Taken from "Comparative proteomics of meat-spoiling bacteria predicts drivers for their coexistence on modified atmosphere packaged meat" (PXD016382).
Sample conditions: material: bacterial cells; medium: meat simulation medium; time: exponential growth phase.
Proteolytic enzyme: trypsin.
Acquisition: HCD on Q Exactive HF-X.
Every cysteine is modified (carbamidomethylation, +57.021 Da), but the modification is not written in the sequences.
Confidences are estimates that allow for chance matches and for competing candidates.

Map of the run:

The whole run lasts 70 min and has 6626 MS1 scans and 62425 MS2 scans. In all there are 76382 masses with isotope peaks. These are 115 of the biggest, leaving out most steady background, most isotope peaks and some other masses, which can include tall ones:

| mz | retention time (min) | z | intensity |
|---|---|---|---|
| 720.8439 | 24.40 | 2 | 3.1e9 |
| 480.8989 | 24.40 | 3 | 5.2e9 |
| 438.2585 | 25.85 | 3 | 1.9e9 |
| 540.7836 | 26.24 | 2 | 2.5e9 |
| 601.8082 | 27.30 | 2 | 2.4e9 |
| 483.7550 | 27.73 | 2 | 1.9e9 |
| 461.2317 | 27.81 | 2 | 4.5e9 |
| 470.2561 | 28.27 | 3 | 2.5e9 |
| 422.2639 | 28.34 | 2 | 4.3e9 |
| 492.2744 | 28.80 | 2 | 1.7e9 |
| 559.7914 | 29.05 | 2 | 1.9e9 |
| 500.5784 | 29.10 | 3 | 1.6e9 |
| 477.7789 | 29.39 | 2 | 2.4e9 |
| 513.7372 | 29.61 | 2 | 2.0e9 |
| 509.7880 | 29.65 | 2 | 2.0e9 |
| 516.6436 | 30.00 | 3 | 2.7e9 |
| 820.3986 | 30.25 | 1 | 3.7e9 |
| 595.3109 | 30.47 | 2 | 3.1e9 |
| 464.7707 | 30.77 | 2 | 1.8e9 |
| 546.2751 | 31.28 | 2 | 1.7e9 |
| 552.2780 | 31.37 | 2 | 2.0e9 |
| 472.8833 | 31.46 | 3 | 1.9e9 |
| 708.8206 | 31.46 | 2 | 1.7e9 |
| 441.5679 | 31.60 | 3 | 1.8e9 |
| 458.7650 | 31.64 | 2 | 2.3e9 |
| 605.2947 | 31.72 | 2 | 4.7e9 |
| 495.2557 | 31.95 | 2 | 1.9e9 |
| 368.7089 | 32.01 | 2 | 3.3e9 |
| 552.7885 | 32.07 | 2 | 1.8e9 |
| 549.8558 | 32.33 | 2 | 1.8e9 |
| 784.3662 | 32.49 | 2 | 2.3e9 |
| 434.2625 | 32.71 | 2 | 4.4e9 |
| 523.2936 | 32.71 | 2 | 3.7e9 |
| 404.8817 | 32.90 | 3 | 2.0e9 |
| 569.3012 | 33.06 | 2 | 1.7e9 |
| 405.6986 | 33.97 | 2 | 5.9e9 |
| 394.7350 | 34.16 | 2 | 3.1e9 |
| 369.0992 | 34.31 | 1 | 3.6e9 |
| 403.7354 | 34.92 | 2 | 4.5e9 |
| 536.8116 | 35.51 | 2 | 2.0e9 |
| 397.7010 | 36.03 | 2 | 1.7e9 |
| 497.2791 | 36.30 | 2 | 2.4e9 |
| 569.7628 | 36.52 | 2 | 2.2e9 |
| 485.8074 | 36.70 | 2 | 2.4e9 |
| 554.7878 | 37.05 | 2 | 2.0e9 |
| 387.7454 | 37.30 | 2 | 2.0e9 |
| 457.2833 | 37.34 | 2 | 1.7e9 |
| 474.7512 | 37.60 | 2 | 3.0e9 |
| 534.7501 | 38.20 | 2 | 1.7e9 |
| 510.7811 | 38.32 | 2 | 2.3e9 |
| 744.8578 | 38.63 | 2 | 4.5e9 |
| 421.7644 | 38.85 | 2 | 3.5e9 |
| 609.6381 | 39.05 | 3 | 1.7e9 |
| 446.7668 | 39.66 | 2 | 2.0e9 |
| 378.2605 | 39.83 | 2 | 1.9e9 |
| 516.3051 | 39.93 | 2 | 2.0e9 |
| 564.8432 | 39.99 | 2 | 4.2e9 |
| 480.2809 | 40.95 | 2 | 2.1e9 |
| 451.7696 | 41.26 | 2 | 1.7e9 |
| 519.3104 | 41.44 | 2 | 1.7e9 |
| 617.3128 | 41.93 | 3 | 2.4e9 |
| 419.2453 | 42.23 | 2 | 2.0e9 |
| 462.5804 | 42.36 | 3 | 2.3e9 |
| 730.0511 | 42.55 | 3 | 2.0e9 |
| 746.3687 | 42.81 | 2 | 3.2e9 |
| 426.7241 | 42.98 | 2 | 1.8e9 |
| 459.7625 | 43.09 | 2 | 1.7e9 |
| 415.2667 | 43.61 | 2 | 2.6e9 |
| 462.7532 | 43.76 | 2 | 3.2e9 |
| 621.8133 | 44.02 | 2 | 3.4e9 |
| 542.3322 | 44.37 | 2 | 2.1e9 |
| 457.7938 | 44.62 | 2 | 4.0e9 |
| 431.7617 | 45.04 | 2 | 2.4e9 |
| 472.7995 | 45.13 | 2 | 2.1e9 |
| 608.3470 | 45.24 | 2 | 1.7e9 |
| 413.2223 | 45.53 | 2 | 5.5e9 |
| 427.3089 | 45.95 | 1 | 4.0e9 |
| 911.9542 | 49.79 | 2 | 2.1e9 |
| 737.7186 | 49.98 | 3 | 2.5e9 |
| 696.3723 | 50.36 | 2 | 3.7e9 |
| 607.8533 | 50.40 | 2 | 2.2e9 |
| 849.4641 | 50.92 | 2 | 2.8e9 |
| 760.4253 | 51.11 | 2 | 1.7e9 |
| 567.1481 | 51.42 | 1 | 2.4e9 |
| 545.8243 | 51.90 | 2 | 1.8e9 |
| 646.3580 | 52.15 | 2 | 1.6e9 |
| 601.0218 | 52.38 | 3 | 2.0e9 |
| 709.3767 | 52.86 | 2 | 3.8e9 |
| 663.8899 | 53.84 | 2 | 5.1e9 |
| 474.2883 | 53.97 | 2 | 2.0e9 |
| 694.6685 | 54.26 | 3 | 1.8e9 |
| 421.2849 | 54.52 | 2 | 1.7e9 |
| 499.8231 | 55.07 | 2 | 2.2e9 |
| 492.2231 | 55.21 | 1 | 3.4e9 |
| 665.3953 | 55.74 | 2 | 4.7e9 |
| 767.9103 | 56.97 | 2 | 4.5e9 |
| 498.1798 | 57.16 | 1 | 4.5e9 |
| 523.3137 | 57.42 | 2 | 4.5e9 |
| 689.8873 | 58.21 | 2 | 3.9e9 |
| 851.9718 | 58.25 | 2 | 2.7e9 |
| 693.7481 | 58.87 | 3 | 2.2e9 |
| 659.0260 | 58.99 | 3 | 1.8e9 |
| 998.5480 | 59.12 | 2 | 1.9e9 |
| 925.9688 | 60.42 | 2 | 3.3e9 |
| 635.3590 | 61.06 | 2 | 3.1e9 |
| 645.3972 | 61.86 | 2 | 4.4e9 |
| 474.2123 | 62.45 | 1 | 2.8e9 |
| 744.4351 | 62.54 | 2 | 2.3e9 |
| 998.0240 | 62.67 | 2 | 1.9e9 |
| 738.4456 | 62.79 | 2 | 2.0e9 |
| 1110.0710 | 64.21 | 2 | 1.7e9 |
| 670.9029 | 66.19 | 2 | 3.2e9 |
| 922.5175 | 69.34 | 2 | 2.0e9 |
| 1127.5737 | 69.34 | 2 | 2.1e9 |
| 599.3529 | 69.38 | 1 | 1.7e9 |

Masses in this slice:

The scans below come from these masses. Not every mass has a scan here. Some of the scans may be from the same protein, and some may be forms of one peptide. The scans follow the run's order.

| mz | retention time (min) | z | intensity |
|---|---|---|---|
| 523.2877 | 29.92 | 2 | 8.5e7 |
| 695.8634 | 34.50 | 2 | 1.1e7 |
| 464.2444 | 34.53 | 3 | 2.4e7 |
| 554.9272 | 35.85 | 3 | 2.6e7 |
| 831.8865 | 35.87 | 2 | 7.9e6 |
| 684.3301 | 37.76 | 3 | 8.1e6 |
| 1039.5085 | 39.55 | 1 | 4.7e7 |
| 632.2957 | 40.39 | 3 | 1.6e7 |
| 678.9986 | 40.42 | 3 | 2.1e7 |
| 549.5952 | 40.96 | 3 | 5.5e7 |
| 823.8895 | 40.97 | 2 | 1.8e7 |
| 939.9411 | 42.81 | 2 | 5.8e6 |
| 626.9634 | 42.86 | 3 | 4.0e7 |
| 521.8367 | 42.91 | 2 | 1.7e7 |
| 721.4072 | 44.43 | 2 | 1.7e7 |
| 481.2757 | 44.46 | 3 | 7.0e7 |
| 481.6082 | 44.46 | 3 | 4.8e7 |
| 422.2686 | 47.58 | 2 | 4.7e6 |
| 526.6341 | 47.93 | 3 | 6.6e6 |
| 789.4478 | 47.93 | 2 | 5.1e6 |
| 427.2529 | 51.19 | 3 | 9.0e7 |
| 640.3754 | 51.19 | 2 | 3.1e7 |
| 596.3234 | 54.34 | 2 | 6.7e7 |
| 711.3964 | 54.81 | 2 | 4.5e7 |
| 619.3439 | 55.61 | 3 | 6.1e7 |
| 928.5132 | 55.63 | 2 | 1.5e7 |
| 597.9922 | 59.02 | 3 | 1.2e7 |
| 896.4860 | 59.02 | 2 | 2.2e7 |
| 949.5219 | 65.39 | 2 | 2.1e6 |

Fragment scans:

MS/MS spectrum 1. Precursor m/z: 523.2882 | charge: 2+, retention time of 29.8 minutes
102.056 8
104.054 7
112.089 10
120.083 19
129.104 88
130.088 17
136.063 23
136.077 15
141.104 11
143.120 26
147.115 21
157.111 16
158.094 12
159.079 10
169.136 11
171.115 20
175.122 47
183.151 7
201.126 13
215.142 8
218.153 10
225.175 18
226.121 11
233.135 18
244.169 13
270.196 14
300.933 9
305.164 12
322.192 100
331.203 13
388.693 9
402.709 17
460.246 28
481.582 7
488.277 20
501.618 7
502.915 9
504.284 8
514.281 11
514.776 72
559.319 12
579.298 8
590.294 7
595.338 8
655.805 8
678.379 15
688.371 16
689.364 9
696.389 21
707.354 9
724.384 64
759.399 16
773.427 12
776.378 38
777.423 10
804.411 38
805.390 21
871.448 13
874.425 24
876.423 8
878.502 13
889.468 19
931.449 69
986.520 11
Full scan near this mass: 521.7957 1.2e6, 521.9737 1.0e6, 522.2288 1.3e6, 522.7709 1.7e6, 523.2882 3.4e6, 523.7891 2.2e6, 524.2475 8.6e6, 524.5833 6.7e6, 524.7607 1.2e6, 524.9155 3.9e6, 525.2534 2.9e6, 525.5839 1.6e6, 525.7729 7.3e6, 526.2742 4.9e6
Plausible peptides:
1) RLPNNEFR (secure)
From: DNA gyrase subunit A (gyrA, A0AAW9K1X2)
Annotation:
immonium E: 102.056
immonium R-NH3: 112.089
immonium F: 120.083
y1-H2O: 157.111
y1-NH3: 158.094
y1: 175.122
b2: 270.196
y2-NH3: 305.164
y2: 322.192
y6++: 388.693
precursor-H2O++: 514.281
precursor-NH3++: 514.776
b5: 595.338
a6: 696.389
b6-NH3: 707.354
b6: 724.384
y6: 776.378
b7: 871.448
y7: 889.468

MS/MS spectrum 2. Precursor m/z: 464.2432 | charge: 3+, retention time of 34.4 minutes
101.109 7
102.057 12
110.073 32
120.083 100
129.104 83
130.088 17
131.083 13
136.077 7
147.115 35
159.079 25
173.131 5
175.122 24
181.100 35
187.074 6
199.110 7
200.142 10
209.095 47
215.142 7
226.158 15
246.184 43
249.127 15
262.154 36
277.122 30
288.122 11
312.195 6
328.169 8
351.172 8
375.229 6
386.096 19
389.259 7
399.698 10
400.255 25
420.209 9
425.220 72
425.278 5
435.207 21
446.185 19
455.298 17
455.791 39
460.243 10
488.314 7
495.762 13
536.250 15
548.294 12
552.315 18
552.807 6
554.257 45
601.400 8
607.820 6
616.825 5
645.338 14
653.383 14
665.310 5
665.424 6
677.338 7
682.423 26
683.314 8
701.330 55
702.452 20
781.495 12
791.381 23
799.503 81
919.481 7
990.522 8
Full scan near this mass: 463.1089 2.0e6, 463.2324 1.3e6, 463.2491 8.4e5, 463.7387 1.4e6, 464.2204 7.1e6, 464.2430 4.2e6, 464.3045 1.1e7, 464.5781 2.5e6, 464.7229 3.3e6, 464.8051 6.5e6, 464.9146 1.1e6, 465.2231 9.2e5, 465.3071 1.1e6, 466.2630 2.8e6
Plausible peptides:
1) TGEIAKNELMER (secure)
From: DNA gyrase subunit A (gyrA, A0AAW9K1X2)
Annotation:
immonium K: 101.109
immonium E: 102.057
a2: 131.083
b2: 159.079
y1: 175.122
b3: 288.122
y3: 435.207
y7++: 460.243
y8++: 495.762
y4: 548.294
y10-H2O++: 607.820
y10++: 616.825
y11++: 645.338
y5: 677.338
y6: 791.381
y7: 919.481
y8: 990.522
Likely also present: KPTLIEVK [z=2] - y1 147.115, b2 226.158, y2 246.184, y3 375.229, y4 488.314, y5 601.400, b6 682.423, y6 702.452, b7 781.495, y7 799.503

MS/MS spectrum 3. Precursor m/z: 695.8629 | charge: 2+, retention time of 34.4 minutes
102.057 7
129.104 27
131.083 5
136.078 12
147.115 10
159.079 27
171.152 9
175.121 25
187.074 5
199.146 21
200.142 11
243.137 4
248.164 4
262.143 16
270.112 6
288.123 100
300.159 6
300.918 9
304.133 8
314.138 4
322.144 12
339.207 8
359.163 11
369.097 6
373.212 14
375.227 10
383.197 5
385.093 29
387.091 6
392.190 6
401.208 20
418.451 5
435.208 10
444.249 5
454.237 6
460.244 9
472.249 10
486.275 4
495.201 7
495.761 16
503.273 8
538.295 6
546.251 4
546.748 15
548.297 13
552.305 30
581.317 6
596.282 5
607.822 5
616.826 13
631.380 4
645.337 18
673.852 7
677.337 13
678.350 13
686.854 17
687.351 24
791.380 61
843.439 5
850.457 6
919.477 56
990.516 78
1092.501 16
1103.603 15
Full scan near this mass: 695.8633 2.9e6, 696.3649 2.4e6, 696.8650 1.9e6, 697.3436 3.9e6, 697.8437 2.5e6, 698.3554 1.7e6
Same neutral mass as scan 2, in a different charge state and at about the same time. The peaks in common include scan 2's y5, y6, y7, y7++, y8, y8++, y10++ and y11++.
Plausible peptides:
1) TGEIAKNELMER (secure)
From: DNA gyrase subunit A (gyrA, A0AAW9K1X2)
Annotation:
immonium E: 102.057
a2: 131.083
b2: 159.079
y1: 175.121
int. GE: 187.074
int. AK: 200.142
int. EI: 243.137
b3-H2O: 270.112
b3: 288.123
int. GEI: 300.159
a4: 373.212
b4-H2O: 383.197
b4: 401.208
y3: 435.208
a5: 444.249
b5-H2O: 454.237
y7++: 460.244
b5: 472.249
y8++: 495.761
y4: 548.297
y9++: 552.305
y10-H2O++: 607.822
y10++: 616.826
y11++: 645.337
y5: 677.337
precursor-H2O++: 686.854
precursor-NH3++: 687.351
y6: 791.380
b8: 843.439
y7: 919.477
y8: 990.516
y9: 1103.603

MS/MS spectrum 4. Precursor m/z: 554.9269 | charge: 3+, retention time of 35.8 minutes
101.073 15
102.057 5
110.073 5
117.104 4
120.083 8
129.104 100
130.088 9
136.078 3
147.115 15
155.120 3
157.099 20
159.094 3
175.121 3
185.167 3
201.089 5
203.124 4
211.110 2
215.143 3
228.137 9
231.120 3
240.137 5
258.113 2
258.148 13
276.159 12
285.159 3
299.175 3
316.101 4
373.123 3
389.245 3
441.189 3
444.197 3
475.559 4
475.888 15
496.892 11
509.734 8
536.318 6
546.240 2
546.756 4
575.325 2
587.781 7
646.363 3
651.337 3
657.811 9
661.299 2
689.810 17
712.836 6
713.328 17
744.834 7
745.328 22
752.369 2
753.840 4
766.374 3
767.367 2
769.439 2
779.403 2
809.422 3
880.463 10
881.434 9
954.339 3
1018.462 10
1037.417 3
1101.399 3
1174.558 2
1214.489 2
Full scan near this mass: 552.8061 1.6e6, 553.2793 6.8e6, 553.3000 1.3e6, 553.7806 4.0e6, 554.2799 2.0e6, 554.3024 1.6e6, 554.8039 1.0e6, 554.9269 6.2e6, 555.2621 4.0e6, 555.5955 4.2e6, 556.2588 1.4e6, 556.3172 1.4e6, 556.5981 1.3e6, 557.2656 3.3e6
Plausible peptides:
1) GVQGM[Oxidation]GVHDDDFIEK (secure)
From: DNA gyrase subunit A (gyrA, A0AAW9K1X2)
Annotation:
immonium Q: 101.073
immonium E: 102.057
immonium H: 110.073
immonium F: 120.083
a2: 129.104
y1-NH3: 130.088
y1: 147.115
b2: 157.099
y2-H2O: 258.148
y2: 276.159
b3: 285.159
y3: 389.245
y8++: 509.734
y4: 536.318
b6: 546.240
y10++: 587.781
y12-CH4SO++: 657.811
y11++: 661.299
y12++: 689.810
y13-H2O++: 744.834
y13-NH3++: 745.328
y13++: 753.840
y6: 766.374
y8: 1018.462
y10: 1174.558
Likely also present: VQAYAAIESR [z=2] - y1 175.121, b2 228.137, b3 299.175, y5 575.325, y6 646.363, y7 809.422, y8 880.463

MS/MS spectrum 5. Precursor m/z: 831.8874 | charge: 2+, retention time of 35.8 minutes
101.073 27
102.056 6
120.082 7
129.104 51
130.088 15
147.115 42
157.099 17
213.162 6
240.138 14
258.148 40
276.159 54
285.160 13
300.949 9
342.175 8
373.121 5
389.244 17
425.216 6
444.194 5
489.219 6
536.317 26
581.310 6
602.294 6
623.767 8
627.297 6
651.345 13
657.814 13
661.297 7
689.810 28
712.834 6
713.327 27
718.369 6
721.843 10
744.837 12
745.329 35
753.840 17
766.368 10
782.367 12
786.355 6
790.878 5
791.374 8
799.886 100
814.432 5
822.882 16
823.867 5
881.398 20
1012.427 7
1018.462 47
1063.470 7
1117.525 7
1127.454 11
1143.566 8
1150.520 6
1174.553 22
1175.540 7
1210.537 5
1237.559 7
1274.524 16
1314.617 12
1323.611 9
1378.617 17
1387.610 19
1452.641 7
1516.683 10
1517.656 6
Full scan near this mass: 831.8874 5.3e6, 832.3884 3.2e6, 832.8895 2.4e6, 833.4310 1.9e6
Same neutral mass as scan 4, at another charge and at about the same time. Shared peaks include that scan's y3, y4, y6, y8, y10, y11++, y12++ and y13++.
Plausible peptides:
1) GVQGM[Oxidation]GVHDDDFIEK (secure)
From: DNA gyrase subunit A (gyrA, A0AAW9K1X2)
Annotation:
immonium Q: 101.073
immonium E: 102.056
immonium F: 120.082
a2: 129.104
y1-NH3: 130.088
y1: 147.115
b2: 157.099
y2-H2O: 258.148
y2: 276.159
b3: 285.160
y3: 389.244
b5: 489.219
y4: 536.317
b7-CH4SO: 581.310
b7-H2O: 627.297
y5: 651.345
y12-CH4SO++: 657.814
y11++: 661.297
y12++: 689.810
b8-CH4SO: 718.369
y13-CH4SO++: 721.843
y13-H2O++: 744.837
y13-NH3++: 745.329
y13++: 753.840
y6: 766.368
b8: 782.367
precursor-CH4SO++: 799.886
precursor-H2O++: 822.882
y7: 881.398
b10: 1012.427
y8: 1018.462
y9: 1117.525
b11: 1127.454
y10: 1174.553
b12: 1274.524
y12-CH4SO: 1314.617
b13-CH4SO: 1323.611
y12: 1378.617
b13: 1387.610

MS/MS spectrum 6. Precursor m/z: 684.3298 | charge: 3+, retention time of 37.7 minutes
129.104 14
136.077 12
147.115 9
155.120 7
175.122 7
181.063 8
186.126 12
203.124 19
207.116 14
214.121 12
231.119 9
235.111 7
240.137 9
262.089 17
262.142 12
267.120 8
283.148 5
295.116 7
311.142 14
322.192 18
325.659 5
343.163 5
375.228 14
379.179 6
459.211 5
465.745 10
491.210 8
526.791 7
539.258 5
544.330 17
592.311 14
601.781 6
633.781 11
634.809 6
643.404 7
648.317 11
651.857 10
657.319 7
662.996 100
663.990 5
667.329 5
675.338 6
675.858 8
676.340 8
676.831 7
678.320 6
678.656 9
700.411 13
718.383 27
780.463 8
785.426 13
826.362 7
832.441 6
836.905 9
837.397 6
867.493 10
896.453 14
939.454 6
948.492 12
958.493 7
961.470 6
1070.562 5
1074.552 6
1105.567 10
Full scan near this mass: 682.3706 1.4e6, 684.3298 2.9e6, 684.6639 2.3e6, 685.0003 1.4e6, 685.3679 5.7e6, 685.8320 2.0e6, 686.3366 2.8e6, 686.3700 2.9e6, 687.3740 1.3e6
Plausible peptides:
1) RIEGITDLGDESDRDGM[Oxidation]R (probable)
From: DNA gyrase subunit A (gyrA, A0AAW9K1X2)
Annotation:
y1: 175.122
y5++: 325.659
y3: 379.179
y8-CH4SO++: 459.211
y8++: 491.210
y11-CH4SO++: 601.781
y11++: 633.781
b12-H2O++: 634.809
precursor-CH4SO+++: 662.996
precursor-H2O+++: 678.320
precursor-NH3+++: 678.656
b7: 785.426
b15++: 836.905
b10: 1070.562

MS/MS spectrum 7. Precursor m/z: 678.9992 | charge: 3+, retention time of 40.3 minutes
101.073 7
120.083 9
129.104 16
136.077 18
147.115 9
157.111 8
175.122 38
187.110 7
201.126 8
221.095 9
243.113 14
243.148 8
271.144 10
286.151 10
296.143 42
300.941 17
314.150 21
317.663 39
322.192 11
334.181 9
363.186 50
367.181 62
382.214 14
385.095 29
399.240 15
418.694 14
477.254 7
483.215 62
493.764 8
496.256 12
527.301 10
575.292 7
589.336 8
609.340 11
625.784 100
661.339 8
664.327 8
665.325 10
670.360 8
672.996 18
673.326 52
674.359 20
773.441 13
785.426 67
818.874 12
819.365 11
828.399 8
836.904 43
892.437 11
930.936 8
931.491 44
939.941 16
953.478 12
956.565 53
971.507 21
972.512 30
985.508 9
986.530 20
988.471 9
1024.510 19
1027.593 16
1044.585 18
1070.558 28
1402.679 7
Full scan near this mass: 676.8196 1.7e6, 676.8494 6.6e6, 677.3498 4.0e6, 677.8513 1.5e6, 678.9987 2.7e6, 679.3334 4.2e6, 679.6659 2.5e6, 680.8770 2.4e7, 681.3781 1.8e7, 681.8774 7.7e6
Compared with scan 6, the neutral mass is about 15.99 Da lighter. Shared peaks include scan 6's b7, b10, b15++ and y1. Moved by the same mass, divided by the ion's charge: that scan's y3 to 363.186, y5++ to 317.663, y8++ to 483.215, y11++ to 625.784.
Plausible peptides:
1) RIEGITDLGDESDRDGMR (probable)
From: DNA gyrase subunit A (gyrA, A0AAW9K1X2)
Annotation:
y1-H2O: 157.111
y1: 175.122
y5++: 317.663
y3: 363.186
b3-NH3: 382.214
b3: 399.240
y7++: 418.694
y8++: 483.215
y11++: 625.784
precursor-H2O+++: 672.996
precursor-NH3+++: 673.326
b7: 785.426
y15++: 818.874
b15++: 836.904
b17++: 930.936
y17++: 939.941
b10: 1070.558

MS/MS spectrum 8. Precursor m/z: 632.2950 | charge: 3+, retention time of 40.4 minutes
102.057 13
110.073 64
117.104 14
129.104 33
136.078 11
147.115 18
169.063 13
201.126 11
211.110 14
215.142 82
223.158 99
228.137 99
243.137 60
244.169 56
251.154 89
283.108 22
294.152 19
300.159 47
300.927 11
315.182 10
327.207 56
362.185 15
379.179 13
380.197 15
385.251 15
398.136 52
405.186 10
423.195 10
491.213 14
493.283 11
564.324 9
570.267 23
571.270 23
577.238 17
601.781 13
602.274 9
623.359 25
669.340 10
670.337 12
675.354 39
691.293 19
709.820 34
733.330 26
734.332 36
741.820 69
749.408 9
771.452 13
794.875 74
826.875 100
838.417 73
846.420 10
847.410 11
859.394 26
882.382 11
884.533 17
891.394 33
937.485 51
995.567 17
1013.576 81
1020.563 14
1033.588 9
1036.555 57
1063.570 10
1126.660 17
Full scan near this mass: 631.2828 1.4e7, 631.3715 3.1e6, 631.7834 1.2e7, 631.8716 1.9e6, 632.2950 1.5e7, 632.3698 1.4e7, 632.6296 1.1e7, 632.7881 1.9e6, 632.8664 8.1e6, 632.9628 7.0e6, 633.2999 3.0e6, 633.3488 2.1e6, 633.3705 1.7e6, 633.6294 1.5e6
Plausible peptides:
1) IEGITDLGDESDRDGM[Oxidation]R (secure)
From: DNA gyrase subunit A (gyrA, A0AAW9K1X2)
Annotation:
immonium E: 102.057
a2: 215.142
b2: 243.137
b3: 300.159
y3-CH4SO: 315.182
y3: 379.179
y8++: 491.213
y10++: 577.238
y12++: 691.293
y13-CH4SO++: 709.820
y13++: 741.820
y15-CH4SO++: 794.875
y15++: 826.875
y16-CH4SO++: 859.394
y16-H2O++: 882.382
y16++: 891.394
Likely also present: HIELAANIGTPK [z=2] - y1 147.115, y2 244.169, b2 251.154, b3 380.197, b4 493.283, b5 564.324, b7 749.408, y9 884.533, y10 1013.576, b10 1020.563, y11 1126.660

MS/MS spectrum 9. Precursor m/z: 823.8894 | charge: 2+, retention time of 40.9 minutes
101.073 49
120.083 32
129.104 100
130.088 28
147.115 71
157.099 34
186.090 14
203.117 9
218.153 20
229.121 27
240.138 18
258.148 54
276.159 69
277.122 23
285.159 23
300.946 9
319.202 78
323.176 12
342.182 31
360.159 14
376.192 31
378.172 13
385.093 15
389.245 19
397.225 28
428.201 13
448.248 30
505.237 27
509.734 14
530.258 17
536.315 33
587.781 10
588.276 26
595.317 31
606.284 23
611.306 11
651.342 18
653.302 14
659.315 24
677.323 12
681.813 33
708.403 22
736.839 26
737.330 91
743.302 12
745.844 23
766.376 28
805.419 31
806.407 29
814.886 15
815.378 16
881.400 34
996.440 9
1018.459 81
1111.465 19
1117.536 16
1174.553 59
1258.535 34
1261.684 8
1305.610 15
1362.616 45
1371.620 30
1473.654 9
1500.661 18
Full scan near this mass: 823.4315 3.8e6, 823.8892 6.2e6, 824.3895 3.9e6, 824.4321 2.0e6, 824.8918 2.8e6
Relative to scan 4, the neutral mass is about 15.99 Da lighter. Shared peaks include scan 4's y1, y2, y3, y4, y8, y8++, y10 and y10++. Shifted by that mass, divided by the ion's charge: that scan's y11++ to 653.302, y12++ to 681.813, y13++ to 745.844.
Plausible peptides:
1) GVQGMGVHDDDFIEK (secure)
From: DNA gyrase subunit A (gyrA, A0AAW9K1X2)
Annotation:
immonium Q: 101.073
immonium F: 120.083
a2: 129.104
y1-NH3: 130.088
y1: 147.115
b2: 157.099
int. QG: 186.090
y2-H2O: 258.148
y2: 276.159
b3: 285.159
b4: 342.182
int. DFI: 376.192
y3: 389.245
int. DFIE: 505.237
y8++: 509.734
y4: 536.315
y10++: 587.781
b7-H2O: 611.306
y5: 651.342
y11++: 653.302
y12++: 681.813
y13-H2O++: 736.839
y13-NH3++: 737.330
y13++: 745.844
b8: 766.376
precursor-H2O++: 814.886
precursor-NH3++: 815.378
b9: 881.400
b10: 996.440
y8: 1018.459
b11: 1111.465
y9: 1117.536
y10: 1174.553
b12: 1258.535
y12: 1362.616
b13: 1371.620
y13-NH3: 1473.654
b14: 1500.661

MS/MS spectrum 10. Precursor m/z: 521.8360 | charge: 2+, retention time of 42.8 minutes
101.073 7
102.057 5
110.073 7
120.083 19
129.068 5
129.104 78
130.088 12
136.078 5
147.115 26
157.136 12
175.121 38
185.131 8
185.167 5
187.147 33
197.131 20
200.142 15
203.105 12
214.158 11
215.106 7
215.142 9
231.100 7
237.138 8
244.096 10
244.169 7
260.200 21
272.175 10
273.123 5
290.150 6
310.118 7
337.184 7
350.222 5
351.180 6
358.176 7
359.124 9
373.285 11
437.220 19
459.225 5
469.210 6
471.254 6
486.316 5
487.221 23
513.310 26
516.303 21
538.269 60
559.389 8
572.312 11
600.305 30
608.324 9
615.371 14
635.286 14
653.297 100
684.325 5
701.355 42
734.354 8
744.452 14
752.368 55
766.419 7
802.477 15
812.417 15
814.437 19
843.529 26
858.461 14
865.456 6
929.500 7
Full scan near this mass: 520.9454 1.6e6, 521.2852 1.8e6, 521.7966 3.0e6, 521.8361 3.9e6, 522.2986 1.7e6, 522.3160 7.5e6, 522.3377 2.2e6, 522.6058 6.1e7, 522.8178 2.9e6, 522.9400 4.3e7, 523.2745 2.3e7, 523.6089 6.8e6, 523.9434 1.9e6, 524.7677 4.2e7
Plausible peptides:
1) AKVEIEILK (secure)
From: DNA gyrase subunit A (gyrA, A0AAW9K1X2)
Annotation:
immonium E: 102.057
y1-H2O: 129.104
y1-NH3: 130.088
y1: 147.115
b2: 200.142
y2: 260.200
y3: 373.285
y8++: 486.316
y6: 744.452
y7: 843.529
Likely also present: TIKNDEIVDTFDR [z=3] - y1 175.121, b2 215.142, y2 290.150, y3 437.220, y4 538.269, b5 572.312, y5 653.297, b6 701.355, y6 752.368, b7 814.437, y7 865.456

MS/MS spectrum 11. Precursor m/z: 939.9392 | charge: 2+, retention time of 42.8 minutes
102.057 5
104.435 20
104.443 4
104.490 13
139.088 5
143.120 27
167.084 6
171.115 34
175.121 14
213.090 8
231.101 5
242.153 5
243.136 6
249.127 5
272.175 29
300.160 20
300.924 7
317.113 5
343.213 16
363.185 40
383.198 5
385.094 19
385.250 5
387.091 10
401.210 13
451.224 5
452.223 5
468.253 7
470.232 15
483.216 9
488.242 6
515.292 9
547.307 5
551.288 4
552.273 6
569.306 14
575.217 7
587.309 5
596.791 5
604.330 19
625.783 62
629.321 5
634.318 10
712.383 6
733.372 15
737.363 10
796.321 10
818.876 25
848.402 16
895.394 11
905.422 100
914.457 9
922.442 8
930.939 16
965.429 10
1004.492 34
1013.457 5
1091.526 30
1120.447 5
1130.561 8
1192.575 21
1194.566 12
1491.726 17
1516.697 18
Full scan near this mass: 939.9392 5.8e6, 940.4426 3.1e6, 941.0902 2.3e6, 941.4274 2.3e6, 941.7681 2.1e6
Against scan 8, the neutral mass is about 16.00 Da lighter. Recurring here: that scan's b2 and b3. Moved by the same mass, divided by the ion's charge: that scan's y3 to 363.185, y8++ to 483.216, y15++ to 818.876.
Plausible peptides:
1) IEGITDLGDESDRDGMR (probable)
From: DNA gyrase subunit A (gyrA, A0AAW9K1X2)
Annotation:
immonium E: 102.057
y1: 175.121
b2: 243.136
b3: 300.160
y3: 363.185
int. EGIT: 401.210
y8++: 483.216
y11++: 625.783
b6: 629.321
y5: 634.318
y15++: 818.876
b9: 914.457
precursor-H2O++: 930.939
y8: 965.429
y10-NH3: 1120.447
b14: 1516.697

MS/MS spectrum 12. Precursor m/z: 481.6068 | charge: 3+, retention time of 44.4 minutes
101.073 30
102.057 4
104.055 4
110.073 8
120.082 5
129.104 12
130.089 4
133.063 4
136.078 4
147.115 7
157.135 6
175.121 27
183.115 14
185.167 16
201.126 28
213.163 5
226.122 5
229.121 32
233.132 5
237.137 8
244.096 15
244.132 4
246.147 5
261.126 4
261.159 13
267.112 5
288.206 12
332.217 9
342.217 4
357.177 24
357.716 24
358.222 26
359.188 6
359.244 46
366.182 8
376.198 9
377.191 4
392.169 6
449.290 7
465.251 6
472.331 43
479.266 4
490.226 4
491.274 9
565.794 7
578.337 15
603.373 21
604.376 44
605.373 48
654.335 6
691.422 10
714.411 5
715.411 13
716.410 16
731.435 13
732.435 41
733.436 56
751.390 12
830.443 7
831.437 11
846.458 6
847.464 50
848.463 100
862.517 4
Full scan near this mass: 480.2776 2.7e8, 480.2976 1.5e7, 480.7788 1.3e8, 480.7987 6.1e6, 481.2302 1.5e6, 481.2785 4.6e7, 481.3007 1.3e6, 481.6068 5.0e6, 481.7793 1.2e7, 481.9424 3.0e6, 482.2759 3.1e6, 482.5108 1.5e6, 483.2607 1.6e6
Plausible peptides:
1) IVVHELPYMVNK picked at isotope +1 (probable)
From: DNA gyrase subunit A (gyrA, A0AAW9K1X2)
Annotation:
immonium E: 102.057
immonium M: 104.055
immonium H: 110.073
y1-H2O: 129.104
y1-NH3: 130.089
immonium Y: 136.078
y1: 147.115
a2: 185.167
b2: 213.163
y2-NH3: 244.132
y2: 261.159
y3-H2O: 342.217
y6++: 376.198
b4: 449.290
y4: 491.274
y9++: 565.794
b5: 578.337
y5: 654.335
b6: 691.422
y6: 751.390

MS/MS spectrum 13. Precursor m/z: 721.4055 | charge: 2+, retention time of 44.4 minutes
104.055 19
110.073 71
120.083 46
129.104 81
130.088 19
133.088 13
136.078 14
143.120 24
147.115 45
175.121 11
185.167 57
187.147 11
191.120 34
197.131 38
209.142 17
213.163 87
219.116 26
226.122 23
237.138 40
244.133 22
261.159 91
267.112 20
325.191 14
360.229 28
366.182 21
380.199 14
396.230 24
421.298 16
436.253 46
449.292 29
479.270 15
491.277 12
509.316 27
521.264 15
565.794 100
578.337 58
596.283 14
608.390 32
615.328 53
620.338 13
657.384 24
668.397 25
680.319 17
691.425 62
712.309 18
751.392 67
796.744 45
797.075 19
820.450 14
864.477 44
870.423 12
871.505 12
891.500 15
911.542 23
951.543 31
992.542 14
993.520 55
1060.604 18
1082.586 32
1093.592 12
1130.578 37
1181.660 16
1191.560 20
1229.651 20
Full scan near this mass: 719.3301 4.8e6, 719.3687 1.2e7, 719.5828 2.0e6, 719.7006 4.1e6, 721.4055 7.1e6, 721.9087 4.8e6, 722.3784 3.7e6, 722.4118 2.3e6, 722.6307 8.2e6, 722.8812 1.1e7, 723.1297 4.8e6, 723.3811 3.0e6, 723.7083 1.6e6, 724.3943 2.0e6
Plausible peptides:
1) IVVHELPYMVNK (secure)
From: DNA gyrase subunit A (gyrA, A0AAW9K1X2)
Annotation:
immonium M: 104.055
immonium H: 110.073
y1-H2O: 129.104
y1-NH3: 130.088
immonium Y: 136.078
y1: 147.115
a2: 185.167
int. VH-CO: 209.142
b2: 213.163
int. VH: 237.138
y2-NH3: 244.133
y2: 261.159
int. HE: 267.112
y3: 360.229
int. VHE: 366.182
int. HEL: 380.199
a4: 421.298
b4: 449.292
int. VHEL: 479.270
y4: 491.277
y9++: 565.794
b5: 578.337
y10++: 615.328
b6: 691.425
y6: 751.392
y7: 864.477
b8: 951.543
y8: 993.520
b9: 1082.586
y9: 1130.578
b10: 1181.660
y10: 1229.651

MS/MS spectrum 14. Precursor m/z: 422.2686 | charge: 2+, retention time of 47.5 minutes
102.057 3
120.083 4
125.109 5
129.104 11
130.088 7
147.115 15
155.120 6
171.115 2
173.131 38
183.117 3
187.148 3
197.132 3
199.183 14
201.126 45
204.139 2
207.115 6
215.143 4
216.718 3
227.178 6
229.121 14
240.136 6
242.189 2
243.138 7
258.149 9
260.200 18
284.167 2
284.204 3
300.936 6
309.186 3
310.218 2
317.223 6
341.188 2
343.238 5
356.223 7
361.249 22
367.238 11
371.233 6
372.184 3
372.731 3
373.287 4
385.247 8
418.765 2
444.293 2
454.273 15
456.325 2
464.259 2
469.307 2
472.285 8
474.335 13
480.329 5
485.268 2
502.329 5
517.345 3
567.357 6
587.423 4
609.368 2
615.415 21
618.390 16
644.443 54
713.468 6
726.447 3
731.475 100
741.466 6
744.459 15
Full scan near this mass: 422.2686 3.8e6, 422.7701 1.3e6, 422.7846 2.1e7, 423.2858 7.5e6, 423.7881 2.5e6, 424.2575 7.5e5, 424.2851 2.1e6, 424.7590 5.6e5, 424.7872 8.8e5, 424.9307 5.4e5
Plausible peptides:
1) VEIEILK (uncertain)
2) VEIELLK (uncertain)
These differ only by I and L, which have the same mass.
From: DNA gyrase subunit A (gyrA, A0AAW9K1X2)
Annotation for the leading candidate:
immonium E: 102.057
y1-H2O: 129.104
y1-NH3: 130.088
y1: 147.115
a2: 201.126
b2: 229.121
y2-H2O: 242.189
y2: 260.200
int. IEI: 356.223
int. EIE: 372.184
y6++: 372.731
y3: 373.287
int. IEIL: 469.307
int. EIEI: 485.268
y4: 502.329
y5: 615.415
y6-H2O: 726.447
y6: 744.459
Likely also present: LSGLITIK [z=2] - b3 258.149, y3 361.249, b4 371.233, y4 474.335, y5 587.423, y6 644.443, y7 731.475

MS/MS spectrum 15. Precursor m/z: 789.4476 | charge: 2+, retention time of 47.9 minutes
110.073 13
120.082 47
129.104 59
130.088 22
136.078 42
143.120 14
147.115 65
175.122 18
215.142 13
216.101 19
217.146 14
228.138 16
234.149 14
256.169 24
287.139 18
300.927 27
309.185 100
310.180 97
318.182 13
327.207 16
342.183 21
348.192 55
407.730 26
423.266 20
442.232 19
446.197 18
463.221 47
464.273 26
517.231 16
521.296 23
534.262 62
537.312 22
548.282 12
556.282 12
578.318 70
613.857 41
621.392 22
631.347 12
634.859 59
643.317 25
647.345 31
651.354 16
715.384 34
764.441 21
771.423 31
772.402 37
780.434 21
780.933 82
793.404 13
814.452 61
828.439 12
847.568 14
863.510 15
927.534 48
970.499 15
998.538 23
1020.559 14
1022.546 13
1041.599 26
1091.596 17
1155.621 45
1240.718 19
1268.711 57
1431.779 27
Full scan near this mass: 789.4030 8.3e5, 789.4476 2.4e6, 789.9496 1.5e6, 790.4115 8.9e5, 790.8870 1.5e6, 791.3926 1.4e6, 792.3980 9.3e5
Plausible peptides:
1) RDVSASVVLNNLYK (secure)
From: DNA gyrase subunit A (gyrA, A0AAW9K1X2)
Annotation:
y1-H2O: 129.104
y1-NH3: 130.088
immonium Y: 136.078
y1: 147.115
int. LN: 228.138
y2: 310.180
int. VLN: 327.207
int. LNN: 342.183
b8++: 407.730
y3: 423.266
b9++: 464.273
b10++: 521.296
y4: 537.312
b11++: 578.318
b12++: 634.859
y5: 651.354
b7: 715.384
y6: 764.441
precursor-H2O++: 780.434
precursor-NH3++: 780.933
b8: 814.452
y7: 863.510
b9: 927.534
b11: 1155.621
a12: 1240.718
b12: 1268.711
b13: 1431.779

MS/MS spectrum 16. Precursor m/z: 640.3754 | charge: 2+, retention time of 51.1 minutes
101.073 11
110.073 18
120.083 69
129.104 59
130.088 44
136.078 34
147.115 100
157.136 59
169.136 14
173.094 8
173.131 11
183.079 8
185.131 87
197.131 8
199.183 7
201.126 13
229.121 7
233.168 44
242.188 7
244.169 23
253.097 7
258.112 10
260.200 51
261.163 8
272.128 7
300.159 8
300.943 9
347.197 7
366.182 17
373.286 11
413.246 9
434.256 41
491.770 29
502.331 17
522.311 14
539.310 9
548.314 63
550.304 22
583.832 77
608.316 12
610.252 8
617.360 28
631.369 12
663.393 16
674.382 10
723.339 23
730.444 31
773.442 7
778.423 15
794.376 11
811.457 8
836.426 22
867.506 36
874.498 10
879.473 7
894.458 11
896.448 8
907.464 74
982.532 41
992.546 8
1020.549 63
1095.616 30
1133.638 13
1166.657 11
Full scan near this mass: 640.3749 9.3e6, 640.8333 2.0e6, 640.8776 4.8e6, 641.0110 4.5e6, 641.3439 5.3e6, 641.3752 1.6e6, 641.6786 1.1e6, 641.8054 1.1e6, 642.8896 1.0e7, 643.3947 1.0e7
Plausible peptides:
1) IALDHIDEIIK (secure)
From: DNA gyrase subunit A (gyrA, A0AAW9K1X2)
Annotation:
immonium H: 110.073
y1-H2O: 129.104
y1-NH3: 130.088
y1: 147.115
a2: 157.136
b2: 185.131
int. LD-CO: 201.126
int. LD: 229.121
y2-H2O: 242.188
int. DH: 253.097
y2: 260.200
int. ALD: 300.159
int. LDH: 366.182
y3: 373.286
b4: 413.246
y7++: 434.256
y8++: 491.770
y4: 502.331
a5: 522.311
y9-H2O++: 539.310
y9++: 548.314
b5: 550.304
y10++: 583.832
y5: 617.360
precursor-H2O++: 631.369
b6: 663.393
y6: 730.444
b7: 778.423
y7: 867.506
a8: 879.473
b8: 907.464
y8: 982.532
b9: 1020.549
y9: 1095.616
b10: 1133.638
y10: 1166.657
Likely also present: EAGFTVDLVAEK [z=2] - b3 258.112, y3 347.197, y6 674.382, y8 874.498

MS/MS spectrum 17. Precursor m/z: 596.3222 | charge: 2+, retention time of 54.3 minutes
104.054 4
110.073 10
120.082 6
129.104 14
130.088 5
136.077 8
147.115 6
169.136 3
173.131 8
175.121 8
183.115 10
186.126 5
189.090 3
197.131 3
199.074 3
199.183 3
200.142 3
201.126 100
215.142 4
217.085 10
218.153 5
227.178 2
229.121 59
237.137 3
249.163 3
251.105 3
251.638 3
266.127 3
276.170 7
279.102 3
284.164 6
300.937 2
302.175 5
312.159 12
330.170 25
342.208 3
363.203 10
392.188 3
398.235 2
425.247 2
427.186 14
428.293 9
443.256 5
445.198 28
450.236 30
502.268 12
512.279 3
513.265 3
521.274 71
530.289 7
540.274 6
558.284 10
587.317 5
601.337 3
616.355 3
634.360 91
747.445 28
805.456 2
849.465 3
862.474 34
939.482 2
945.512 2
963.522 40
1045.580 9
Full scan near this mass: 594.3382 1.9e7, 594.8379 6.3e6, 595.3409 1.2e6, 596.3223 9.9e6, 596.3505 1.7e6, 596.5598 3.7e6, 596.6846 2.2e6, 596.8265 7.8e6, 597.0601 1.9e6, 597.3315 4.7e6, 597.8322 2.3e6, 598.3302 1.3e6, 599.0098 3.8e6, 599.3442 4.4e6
Plausible peptides:
1) DLTDILASSTR (secure)
From: DNA gyrase subunit A (gyrA, A0AAW9K1X2)
Annotation:
y1: 175.121
int. ST: 189.090
int. LT-H2O: 197.131
int. TD-H2O: 199.074
int. IL-CO: 199.183
a2: 201.126
int. LT: 215.142
int. TD: 217.085
int. IL: 227.178
b2: 229.121
y2: 276.170
a3: 302.175
b3-H2O: 312.159
b3: 330.170
int. DIL: 342.208
y3: 363.203
b4-H2O: 427.186
int. LTDI: 443.256
b4: 445.198
y4: 450.236
y5: 521.274
y10-NH3++: 530.289
b5-H2O: 540.274
b5: 558.284
precursor-H2O++: 587.317
y6-H2O: 616.355
y6: 634.360
y7: 747.445
y8: 862.474
y9-H2O: 945.512
y9: 963.522

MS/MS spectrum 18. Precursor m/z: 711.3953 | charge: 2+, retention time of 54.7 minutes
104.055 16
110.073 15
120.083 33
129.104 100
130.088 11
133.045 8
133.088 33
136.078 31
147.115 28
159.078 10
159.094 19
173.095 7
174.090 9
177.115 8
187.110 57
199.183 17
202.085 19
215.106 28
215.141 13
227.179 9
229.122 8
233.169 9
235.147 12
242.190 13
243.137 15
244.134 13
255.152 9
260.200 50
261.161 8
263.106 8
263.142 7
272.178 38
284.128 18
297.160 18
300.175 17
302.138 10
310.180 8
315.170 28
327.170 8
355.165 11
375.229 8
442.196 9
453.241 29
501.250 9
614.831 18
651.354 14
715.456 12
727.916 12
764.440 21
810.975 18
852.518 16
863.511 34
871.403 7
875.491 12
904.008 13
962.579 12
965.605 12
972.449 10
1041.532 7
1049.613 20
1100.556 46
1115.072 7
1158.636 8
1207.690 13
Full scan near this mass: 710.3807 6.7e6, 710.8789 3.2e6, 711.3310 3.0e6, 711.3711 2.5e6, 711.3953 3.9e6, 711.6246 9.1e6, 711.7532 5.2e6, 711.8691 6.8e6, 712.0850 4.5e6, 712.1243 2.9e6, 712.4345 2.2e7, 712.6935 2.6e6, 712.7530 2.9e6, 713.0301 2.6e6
Compared with scan 15, the neutral mass is about 156.10 Da lighter. Recurring here: that scan's y1, y2, y5, y6 and y7.
Plausible peptides:
1) DVSASVVLNNLYK (secure)
From: DNA gyrase subunit A (gyrA, A0AAW9K1X2)
Annotation:
y1-H2O: 129.104
y1-NH3: 130.088
immonium Y: 136.078
y1: 147.115
a2: 187.110
b2: 215.106
b3-H2O: 284.128
b3: 302.138
y2: 310.180
b4-H2O: 355.165
b5-H2O: 442.196
y5: 651.354
y6: 764.440
y7: 863.511
y8: 962.579
y9: 1049.613
y11: 1207.690
Likely also present: NSIWLFDCGEGTQQQILHTTLKPR [z=4] - b2 202.085, y2 272.178, b3 315.170, b4 501.250, y6 715.456, y7 852.518, y8 965.605

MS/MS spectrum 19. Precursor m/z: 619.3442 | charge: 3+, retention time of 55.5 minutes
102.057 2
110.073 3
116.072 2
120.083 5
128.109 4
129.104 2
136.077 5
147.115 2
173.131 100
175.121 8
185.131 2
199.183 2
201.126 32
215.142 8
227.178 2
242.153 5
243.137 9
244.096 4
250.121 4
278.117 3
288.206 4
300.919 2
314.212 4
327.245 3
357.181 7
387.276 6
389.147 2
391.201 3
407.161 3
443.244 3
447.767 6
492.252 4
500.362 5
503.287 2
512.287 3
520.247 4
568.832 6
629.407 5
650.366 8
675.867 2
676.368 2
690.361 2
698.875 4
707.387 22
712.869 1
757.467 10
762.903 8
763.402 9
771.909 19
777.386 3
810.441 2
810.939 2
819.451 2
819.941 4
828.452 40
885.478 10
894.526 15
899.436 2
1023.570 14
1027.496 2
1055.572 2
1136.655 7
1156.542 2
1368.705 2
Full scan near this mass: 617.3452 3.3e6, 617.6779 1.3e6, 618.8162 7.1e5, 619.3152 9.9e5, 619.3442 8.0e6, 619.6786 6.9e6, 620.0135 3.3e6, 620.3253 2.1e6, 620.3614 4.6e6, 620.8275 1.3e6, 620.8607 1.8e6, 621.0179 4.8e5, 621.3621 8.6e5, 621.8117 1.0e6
Plausible peptides:
1) SILENYLEHQEIVIR (secure)
From: DNA gyrase subunit A (gyrA, A0AAW9K1X2)
Annotation:
immonium E: 102.057
immonium H: 110.073
immonium Y: 136.077
a2: 173.131
y1: 175.121
int. IL-CO: 199.183
b2: 201.126
int. LE-CO: 215.142
int. IL: 227.178
int. LE: 243.137
int. EN: 244.096
int. NY-CO: 250.121
int. NY: 278.117
y2: 288.206
b3: 314.212
int. LEN: 357.181
y3: 387.276
int. ENY-H2O: 389.147
int. NYL: 391.201
int. ENY: 407.161
y7++: 447.767
y4: 500.362
y8-H2O++: 503.287
y8++: 512.287
int. LENY: 520.247
y9++: 568.832
y5: 629.407
y10++: 650.366
y11-NH3++: 698.875
y11++: 707.387
y6: 757.467
y12-H2O++: 762.903
y12-NH3++: 763.402
y12++: 771.909
y13-H2O++: 819.451
y13-NH3++: 819.941
y13++: 828.452
y7: 894.526
y8: 1023.570
y9: 1136.655

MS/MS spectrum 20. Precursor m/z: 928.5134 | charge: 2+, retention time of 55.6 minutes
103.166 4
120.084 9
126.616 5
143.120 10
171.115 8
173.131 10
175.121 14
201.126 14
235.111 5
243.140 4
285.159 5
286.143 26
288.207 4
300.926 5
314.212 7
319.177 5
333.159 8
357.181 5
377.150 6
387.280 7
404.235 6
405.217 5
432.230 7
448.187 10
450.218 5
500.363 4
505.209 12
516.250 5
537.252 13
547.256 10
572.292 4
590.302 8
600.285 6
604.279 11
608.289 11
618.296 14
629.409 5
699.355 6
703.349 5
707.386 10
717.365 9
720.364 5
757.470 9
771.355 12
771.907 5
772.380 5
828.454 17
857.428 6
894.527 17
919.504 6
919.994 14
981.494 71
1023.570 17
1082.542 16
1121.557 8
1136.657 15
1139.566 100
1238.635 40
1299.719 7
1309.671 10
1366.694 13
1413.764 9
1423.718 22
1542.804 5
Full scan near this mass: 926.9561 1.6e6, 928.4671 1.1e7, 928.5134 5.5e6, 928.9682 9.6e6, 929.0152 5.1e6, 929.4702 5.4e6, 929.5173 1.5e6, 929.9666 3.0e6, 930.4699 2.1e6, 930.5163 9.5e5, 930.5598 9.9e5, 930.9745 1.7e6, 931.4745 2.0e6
Same neutral mass as scan 19, in a different charge state and at about the same time. Recurring here: that scan's y5, y6, y7, y8, y9, y11++, y12++ and y13++.
Plausible peptides:
1) SILENYLEHQEIVIR (secure)
From: DNA gyrase subunit A (gyrA, A0AAW9K1X2)
Annotation:
a2: 173.131
y1: 175.121
b2: 201.126
y2: 288.207
b3: 314.212
int. LEN: 357.181
y3: 387.280
y4: 500.363
y5: 629.409
y11++: 707.386
b6: 720.364
y6: 757.470
y12++: 771.907
y13++: 828.454
y7: 894.527
precursor-H2O++: 919.504
precursor-NH3++: 919.994
y8: 1023.570
b9-NH3: 1082.542
y9: 1136.657
y10: 1299.719
y11: 1413.764
y12: 1542.804
Likely also present: GIDFGGAVGTPIYASMSGR [z=2] - b2 171.115, b3 286.143, y3 319.177, y4 450.218, y5 537.252, b6 547.256, y6 608.289, b7 618.296, b8 717.365, y7 771.355, y9 981.494, y11 1139.566, y12 1238.635, y13 1309.671, y14 1366.694, y15 1423.718

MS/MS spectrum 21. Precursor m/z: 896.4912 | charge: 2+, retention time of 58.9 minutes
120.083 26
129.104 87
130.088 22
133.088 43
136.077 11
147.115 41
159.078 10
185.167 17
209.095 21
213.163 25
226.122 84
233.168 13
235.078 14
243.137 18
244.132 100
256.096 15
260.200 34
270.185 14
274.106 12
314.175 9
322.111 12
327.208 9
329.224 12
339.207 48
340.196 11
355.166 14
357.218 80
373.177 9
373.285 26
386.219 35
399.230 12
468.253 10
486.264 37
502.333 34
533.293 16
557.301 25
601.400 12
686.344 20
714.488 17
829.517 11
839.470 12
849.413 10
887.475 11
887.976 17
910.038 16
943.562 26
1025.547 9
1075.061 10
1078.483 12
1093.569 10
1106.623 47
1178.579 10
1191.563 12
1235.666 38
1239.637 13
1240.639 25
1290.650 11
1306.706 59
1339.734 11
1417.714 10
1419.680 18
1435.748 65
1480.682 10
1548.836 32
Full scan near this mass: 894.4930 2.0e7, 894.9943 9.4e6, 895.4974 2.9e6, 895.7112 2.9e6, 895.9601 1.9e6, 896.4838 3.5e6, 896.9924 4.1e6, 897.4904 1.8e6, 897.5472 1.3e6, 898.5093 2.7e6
Plausible peptides:
1) DKIEAEYNDLVELIK (probable)
From: DNA gyrase subunit A (gyrA, A0AAW9K1X2)
Annotation:
y1-H2O: 129.104
y1-NH3: 130.088
immonium Y: 136.077
y1: 147.115
int. LV-CO: 185.167
int. LV: 213.163
b2-H2O: 226.122
int. IE: 243.137
b2: 244.132
y2: 260.200
int. IEA: 314.175
a3: 329.224
b3-H2O: 339.207
b3: 357.218
y3: 373.285
b4-H2O: 468.253
b4: 486.264
y4: 502.333
b5: 557.301
y5: 601.400
b6: 686.344
y6: 714.488
y7: 829.517
b7: 849.413
precursor-H2O++: 887.475
precursor-NH3++: 887.976
y8: 943.562
b9: 1078.483
y9: 1106.623
b10: 1191.563
y10: 1235.666
b11: 1290.650
y11: 1306.706
b12: 1419.680
y12: 1435.748
y13: 1548.836
Likely also present: SM[Oxidation]SMVFQNFGLFPNR [z=2] - b2 235.078, b3 322.111, y3 386.219, y4 533.293, y10 1239.637

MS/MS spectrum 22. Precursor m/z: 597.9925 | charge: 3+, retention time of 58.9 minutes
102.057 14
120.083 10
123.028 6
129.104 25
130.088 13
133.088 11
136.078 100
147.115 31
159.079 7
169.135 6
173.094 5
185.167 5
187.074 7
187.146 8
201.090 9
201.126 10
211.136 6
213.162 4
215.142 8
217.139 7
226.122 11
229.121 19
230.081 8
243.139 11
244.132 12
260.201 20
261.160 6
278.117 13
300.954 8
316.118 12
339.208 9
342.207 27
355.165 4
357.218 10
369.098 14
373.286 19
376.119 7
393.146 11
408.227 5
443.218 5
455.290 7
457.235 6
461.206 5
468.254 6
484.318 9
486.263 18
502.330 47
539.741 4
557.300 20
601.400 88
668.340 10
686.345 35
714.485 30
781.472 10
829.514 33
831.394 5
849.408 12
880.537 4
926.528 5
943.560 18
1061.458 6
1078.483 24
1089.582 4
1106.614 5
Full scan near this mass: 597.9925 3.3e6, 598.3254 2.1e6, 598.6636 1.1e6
Same neutral mass as scan 21, at another charge and at about the same time. Recurring here: scan 21's y2, y3, y4, y5, y6, y7, y8 and y9.
Plausible peptides:
1) DKIEAEYNDLVELIK (secure)
From: DNA gyrase subunit A (gyrA, A0AAW9K1X2)
Annotation:
immonium E: 102.057
y1-H2O: 129.104
y1-NH3: 130.088
immonium Y: 136.078
y1: 147.115
int. EA-CO: 173.094
int. LV-CO: 185.167
y3++: 187.146
int. EA: 201.090
int. DL-CO: 201.126
int. LV: 213.162
int. IE-CO: 215.142
b2-H2O: 226.122
int. DL: 229.121
int. ND: 230.081
int. IE: 243.139
b2: 244.132
y2: 260.201
int. YN: 278.117
b3-H2O: 339.208
int. LVE: 342.207
b3: 357.218
y3: 373.286
int. YND: 393.146
int. IEAE: 443.218
int. LVEL: 455.290
int. DLVE: 457.235
b4-H2O: 468.254
y4-H2O: 484.318
b4: 486.263
y4: 502.330
b9++: 539.741
b5: 557.300
y5: 601.400
b6-H2O: 668.340
b6: 686.345
y6: 714.485
y7: 829.514
b7-H2O: 831.394
b7: 849.408
y8-NH3: 926.528
y8: 943.560
b9-NH3: 1061.458
b9: 1078.483
y9: 1106.614

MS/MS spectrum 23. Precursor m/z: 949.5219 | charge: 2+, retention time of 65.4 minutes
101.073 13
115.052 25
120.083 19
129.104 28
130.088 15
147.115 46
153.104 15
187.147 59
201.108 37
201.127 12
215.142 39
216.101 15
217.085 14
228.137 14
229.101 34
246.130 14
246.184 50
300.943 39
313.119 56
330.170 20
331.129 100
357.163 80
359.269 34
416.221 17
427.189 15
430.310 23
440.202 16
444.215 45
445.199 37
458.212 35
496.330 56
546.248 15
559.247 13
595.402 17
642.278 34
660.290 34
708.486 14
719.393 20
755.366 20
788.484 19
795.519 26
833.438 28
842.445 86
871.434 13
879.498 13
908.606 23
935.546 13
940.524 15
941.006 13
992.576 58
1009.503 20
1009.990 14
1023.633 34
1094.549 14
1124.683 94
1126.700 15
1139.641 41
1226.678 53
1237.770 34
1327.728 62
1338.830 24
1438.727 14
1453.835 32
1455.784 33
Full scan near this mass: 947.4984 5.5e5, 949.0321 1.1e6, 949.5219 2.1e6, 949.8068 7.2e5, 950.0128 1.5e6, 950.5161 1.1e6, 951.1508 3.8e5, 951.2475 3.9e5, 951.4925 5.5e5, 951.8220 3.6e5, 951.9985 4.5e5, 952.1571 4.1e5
Plausible peptides:
1) LTPMQTSFGFNMLAIVK (probable)
From: DNA gyrase subunit A (gyrA, A0AAW9K1X2)
Annotation:
immonium Q: 101.073
immonium F: 120.083
y1-H2O: 129.104
y1-NH3: 130.088
y1: 147.115
a2: 187.147
b2: 215.142
y2: 246.184
int. PMQ: 357.163
y3: 359.269
y4: 430.310
int. TPMQ: 458.212
y13-H2O++: 719.393
y7: 788.484
y15-H2O++: 833.438
y15++: 842.445
y8: 935.546
precursor-NH3++: 941.006
y9: 992.576
y10: 1139.641
y11: 1226.678
y12: 1327.728
y13: 1455.784

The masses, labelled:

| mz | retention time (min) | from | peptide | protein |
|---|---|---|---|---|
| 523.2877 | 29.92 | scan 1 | RLPNNEFR | gyrA |
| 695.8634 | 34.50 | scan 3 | TGEIAKNELMER | gyrA |
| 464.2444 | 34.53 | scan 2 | TGEIAKNELMER | gyrA |
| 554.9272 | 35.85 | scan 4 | GVQGM[Oxidation]GVHDDDFIEK | gyrA |
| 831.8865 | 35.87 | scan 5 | GVQGM[Oxidation]GVHDDDFIEK | gyrA |
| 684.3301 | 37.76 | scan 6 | RIEGITDLGDESDRDGM[Oxidation]R | gyrA |
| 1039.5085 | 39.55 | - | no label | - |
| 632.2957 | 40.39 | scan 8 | IEGITDLGDESDRDGM[Oxidation]R | gyrA |
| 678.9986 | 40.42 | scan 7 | RIEGITDLGDESDRDGMR | gyrA |
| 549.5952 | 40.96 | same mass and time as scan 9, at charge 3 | GVQGMGVHDDDFIEK | gyrA |
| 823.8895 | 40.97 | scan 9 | GVQGMGVHDDDFIEK | gyrA |
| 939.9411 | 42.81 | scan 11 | IEGITDLGDESDRDGMR | gyrA |
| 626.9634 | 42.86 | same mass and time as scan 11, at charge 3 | IEGITDLGDESDRDGMR | gyrA |
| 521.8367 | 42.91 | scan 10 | AKVEIEILK | gyrA |
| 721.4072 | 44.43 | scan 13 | IVVHELPYMVNK | gyrA |
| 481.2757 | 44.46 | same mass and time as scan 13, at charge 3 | IVVHELPYMVNK | gyrA |
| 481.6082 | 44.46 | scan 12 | IVVHELPYMVNK picked at isotope +1 | gyrA |
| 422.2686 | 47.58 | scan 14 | VEIEILK (I or L uncertain) | gyrA |
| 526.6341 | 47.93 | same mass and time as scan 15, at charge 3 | RDVSASVVLNNLYK | gyrA |
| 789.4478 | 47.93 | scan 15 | RDVSASVVLNNLYK | gyrA |
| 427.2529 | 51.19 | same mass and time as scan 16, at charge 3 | IALDHIDEIIK | gyrA |
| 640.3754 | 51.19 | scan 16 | IALDHIDEIIK | gyrA |
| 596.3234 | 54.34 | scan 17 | DLTDILASSTR | gyrA |
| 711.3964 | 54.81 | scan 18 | DVSASVVLNNLYK | gyrA |
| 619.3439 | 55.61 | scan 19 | SILENYLEHQEIVIR | gyrA |
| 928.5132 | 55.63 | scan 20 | SILENYLEHQEIVIR | gyrA |
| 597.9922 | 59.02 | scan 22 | DKIEAEYNDLVELIK | gyrA |
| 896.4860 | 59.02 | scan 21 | DKIEAEYNDLVELIK | gyrA |
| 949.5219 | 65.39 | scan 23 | LTPMQTSFGFNMLAIVK | gyrA |

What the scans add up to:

- Scans 1, 2, 3, 4, 5, 6, 7, 8, 9, 10, 11, 12, 13, 14, 15, 16, 17, 18, 19, 20, 21, 22 and 23: 15 peptides of DNA gyrase subunit A (gyrA, A0AAW9K1X2). These scans cover residues 245-253, 259-270, 285-302, 309-339, 349-363, 385-395, 402-413, 438-463, 518-525 and 533-547 of its 849 residues.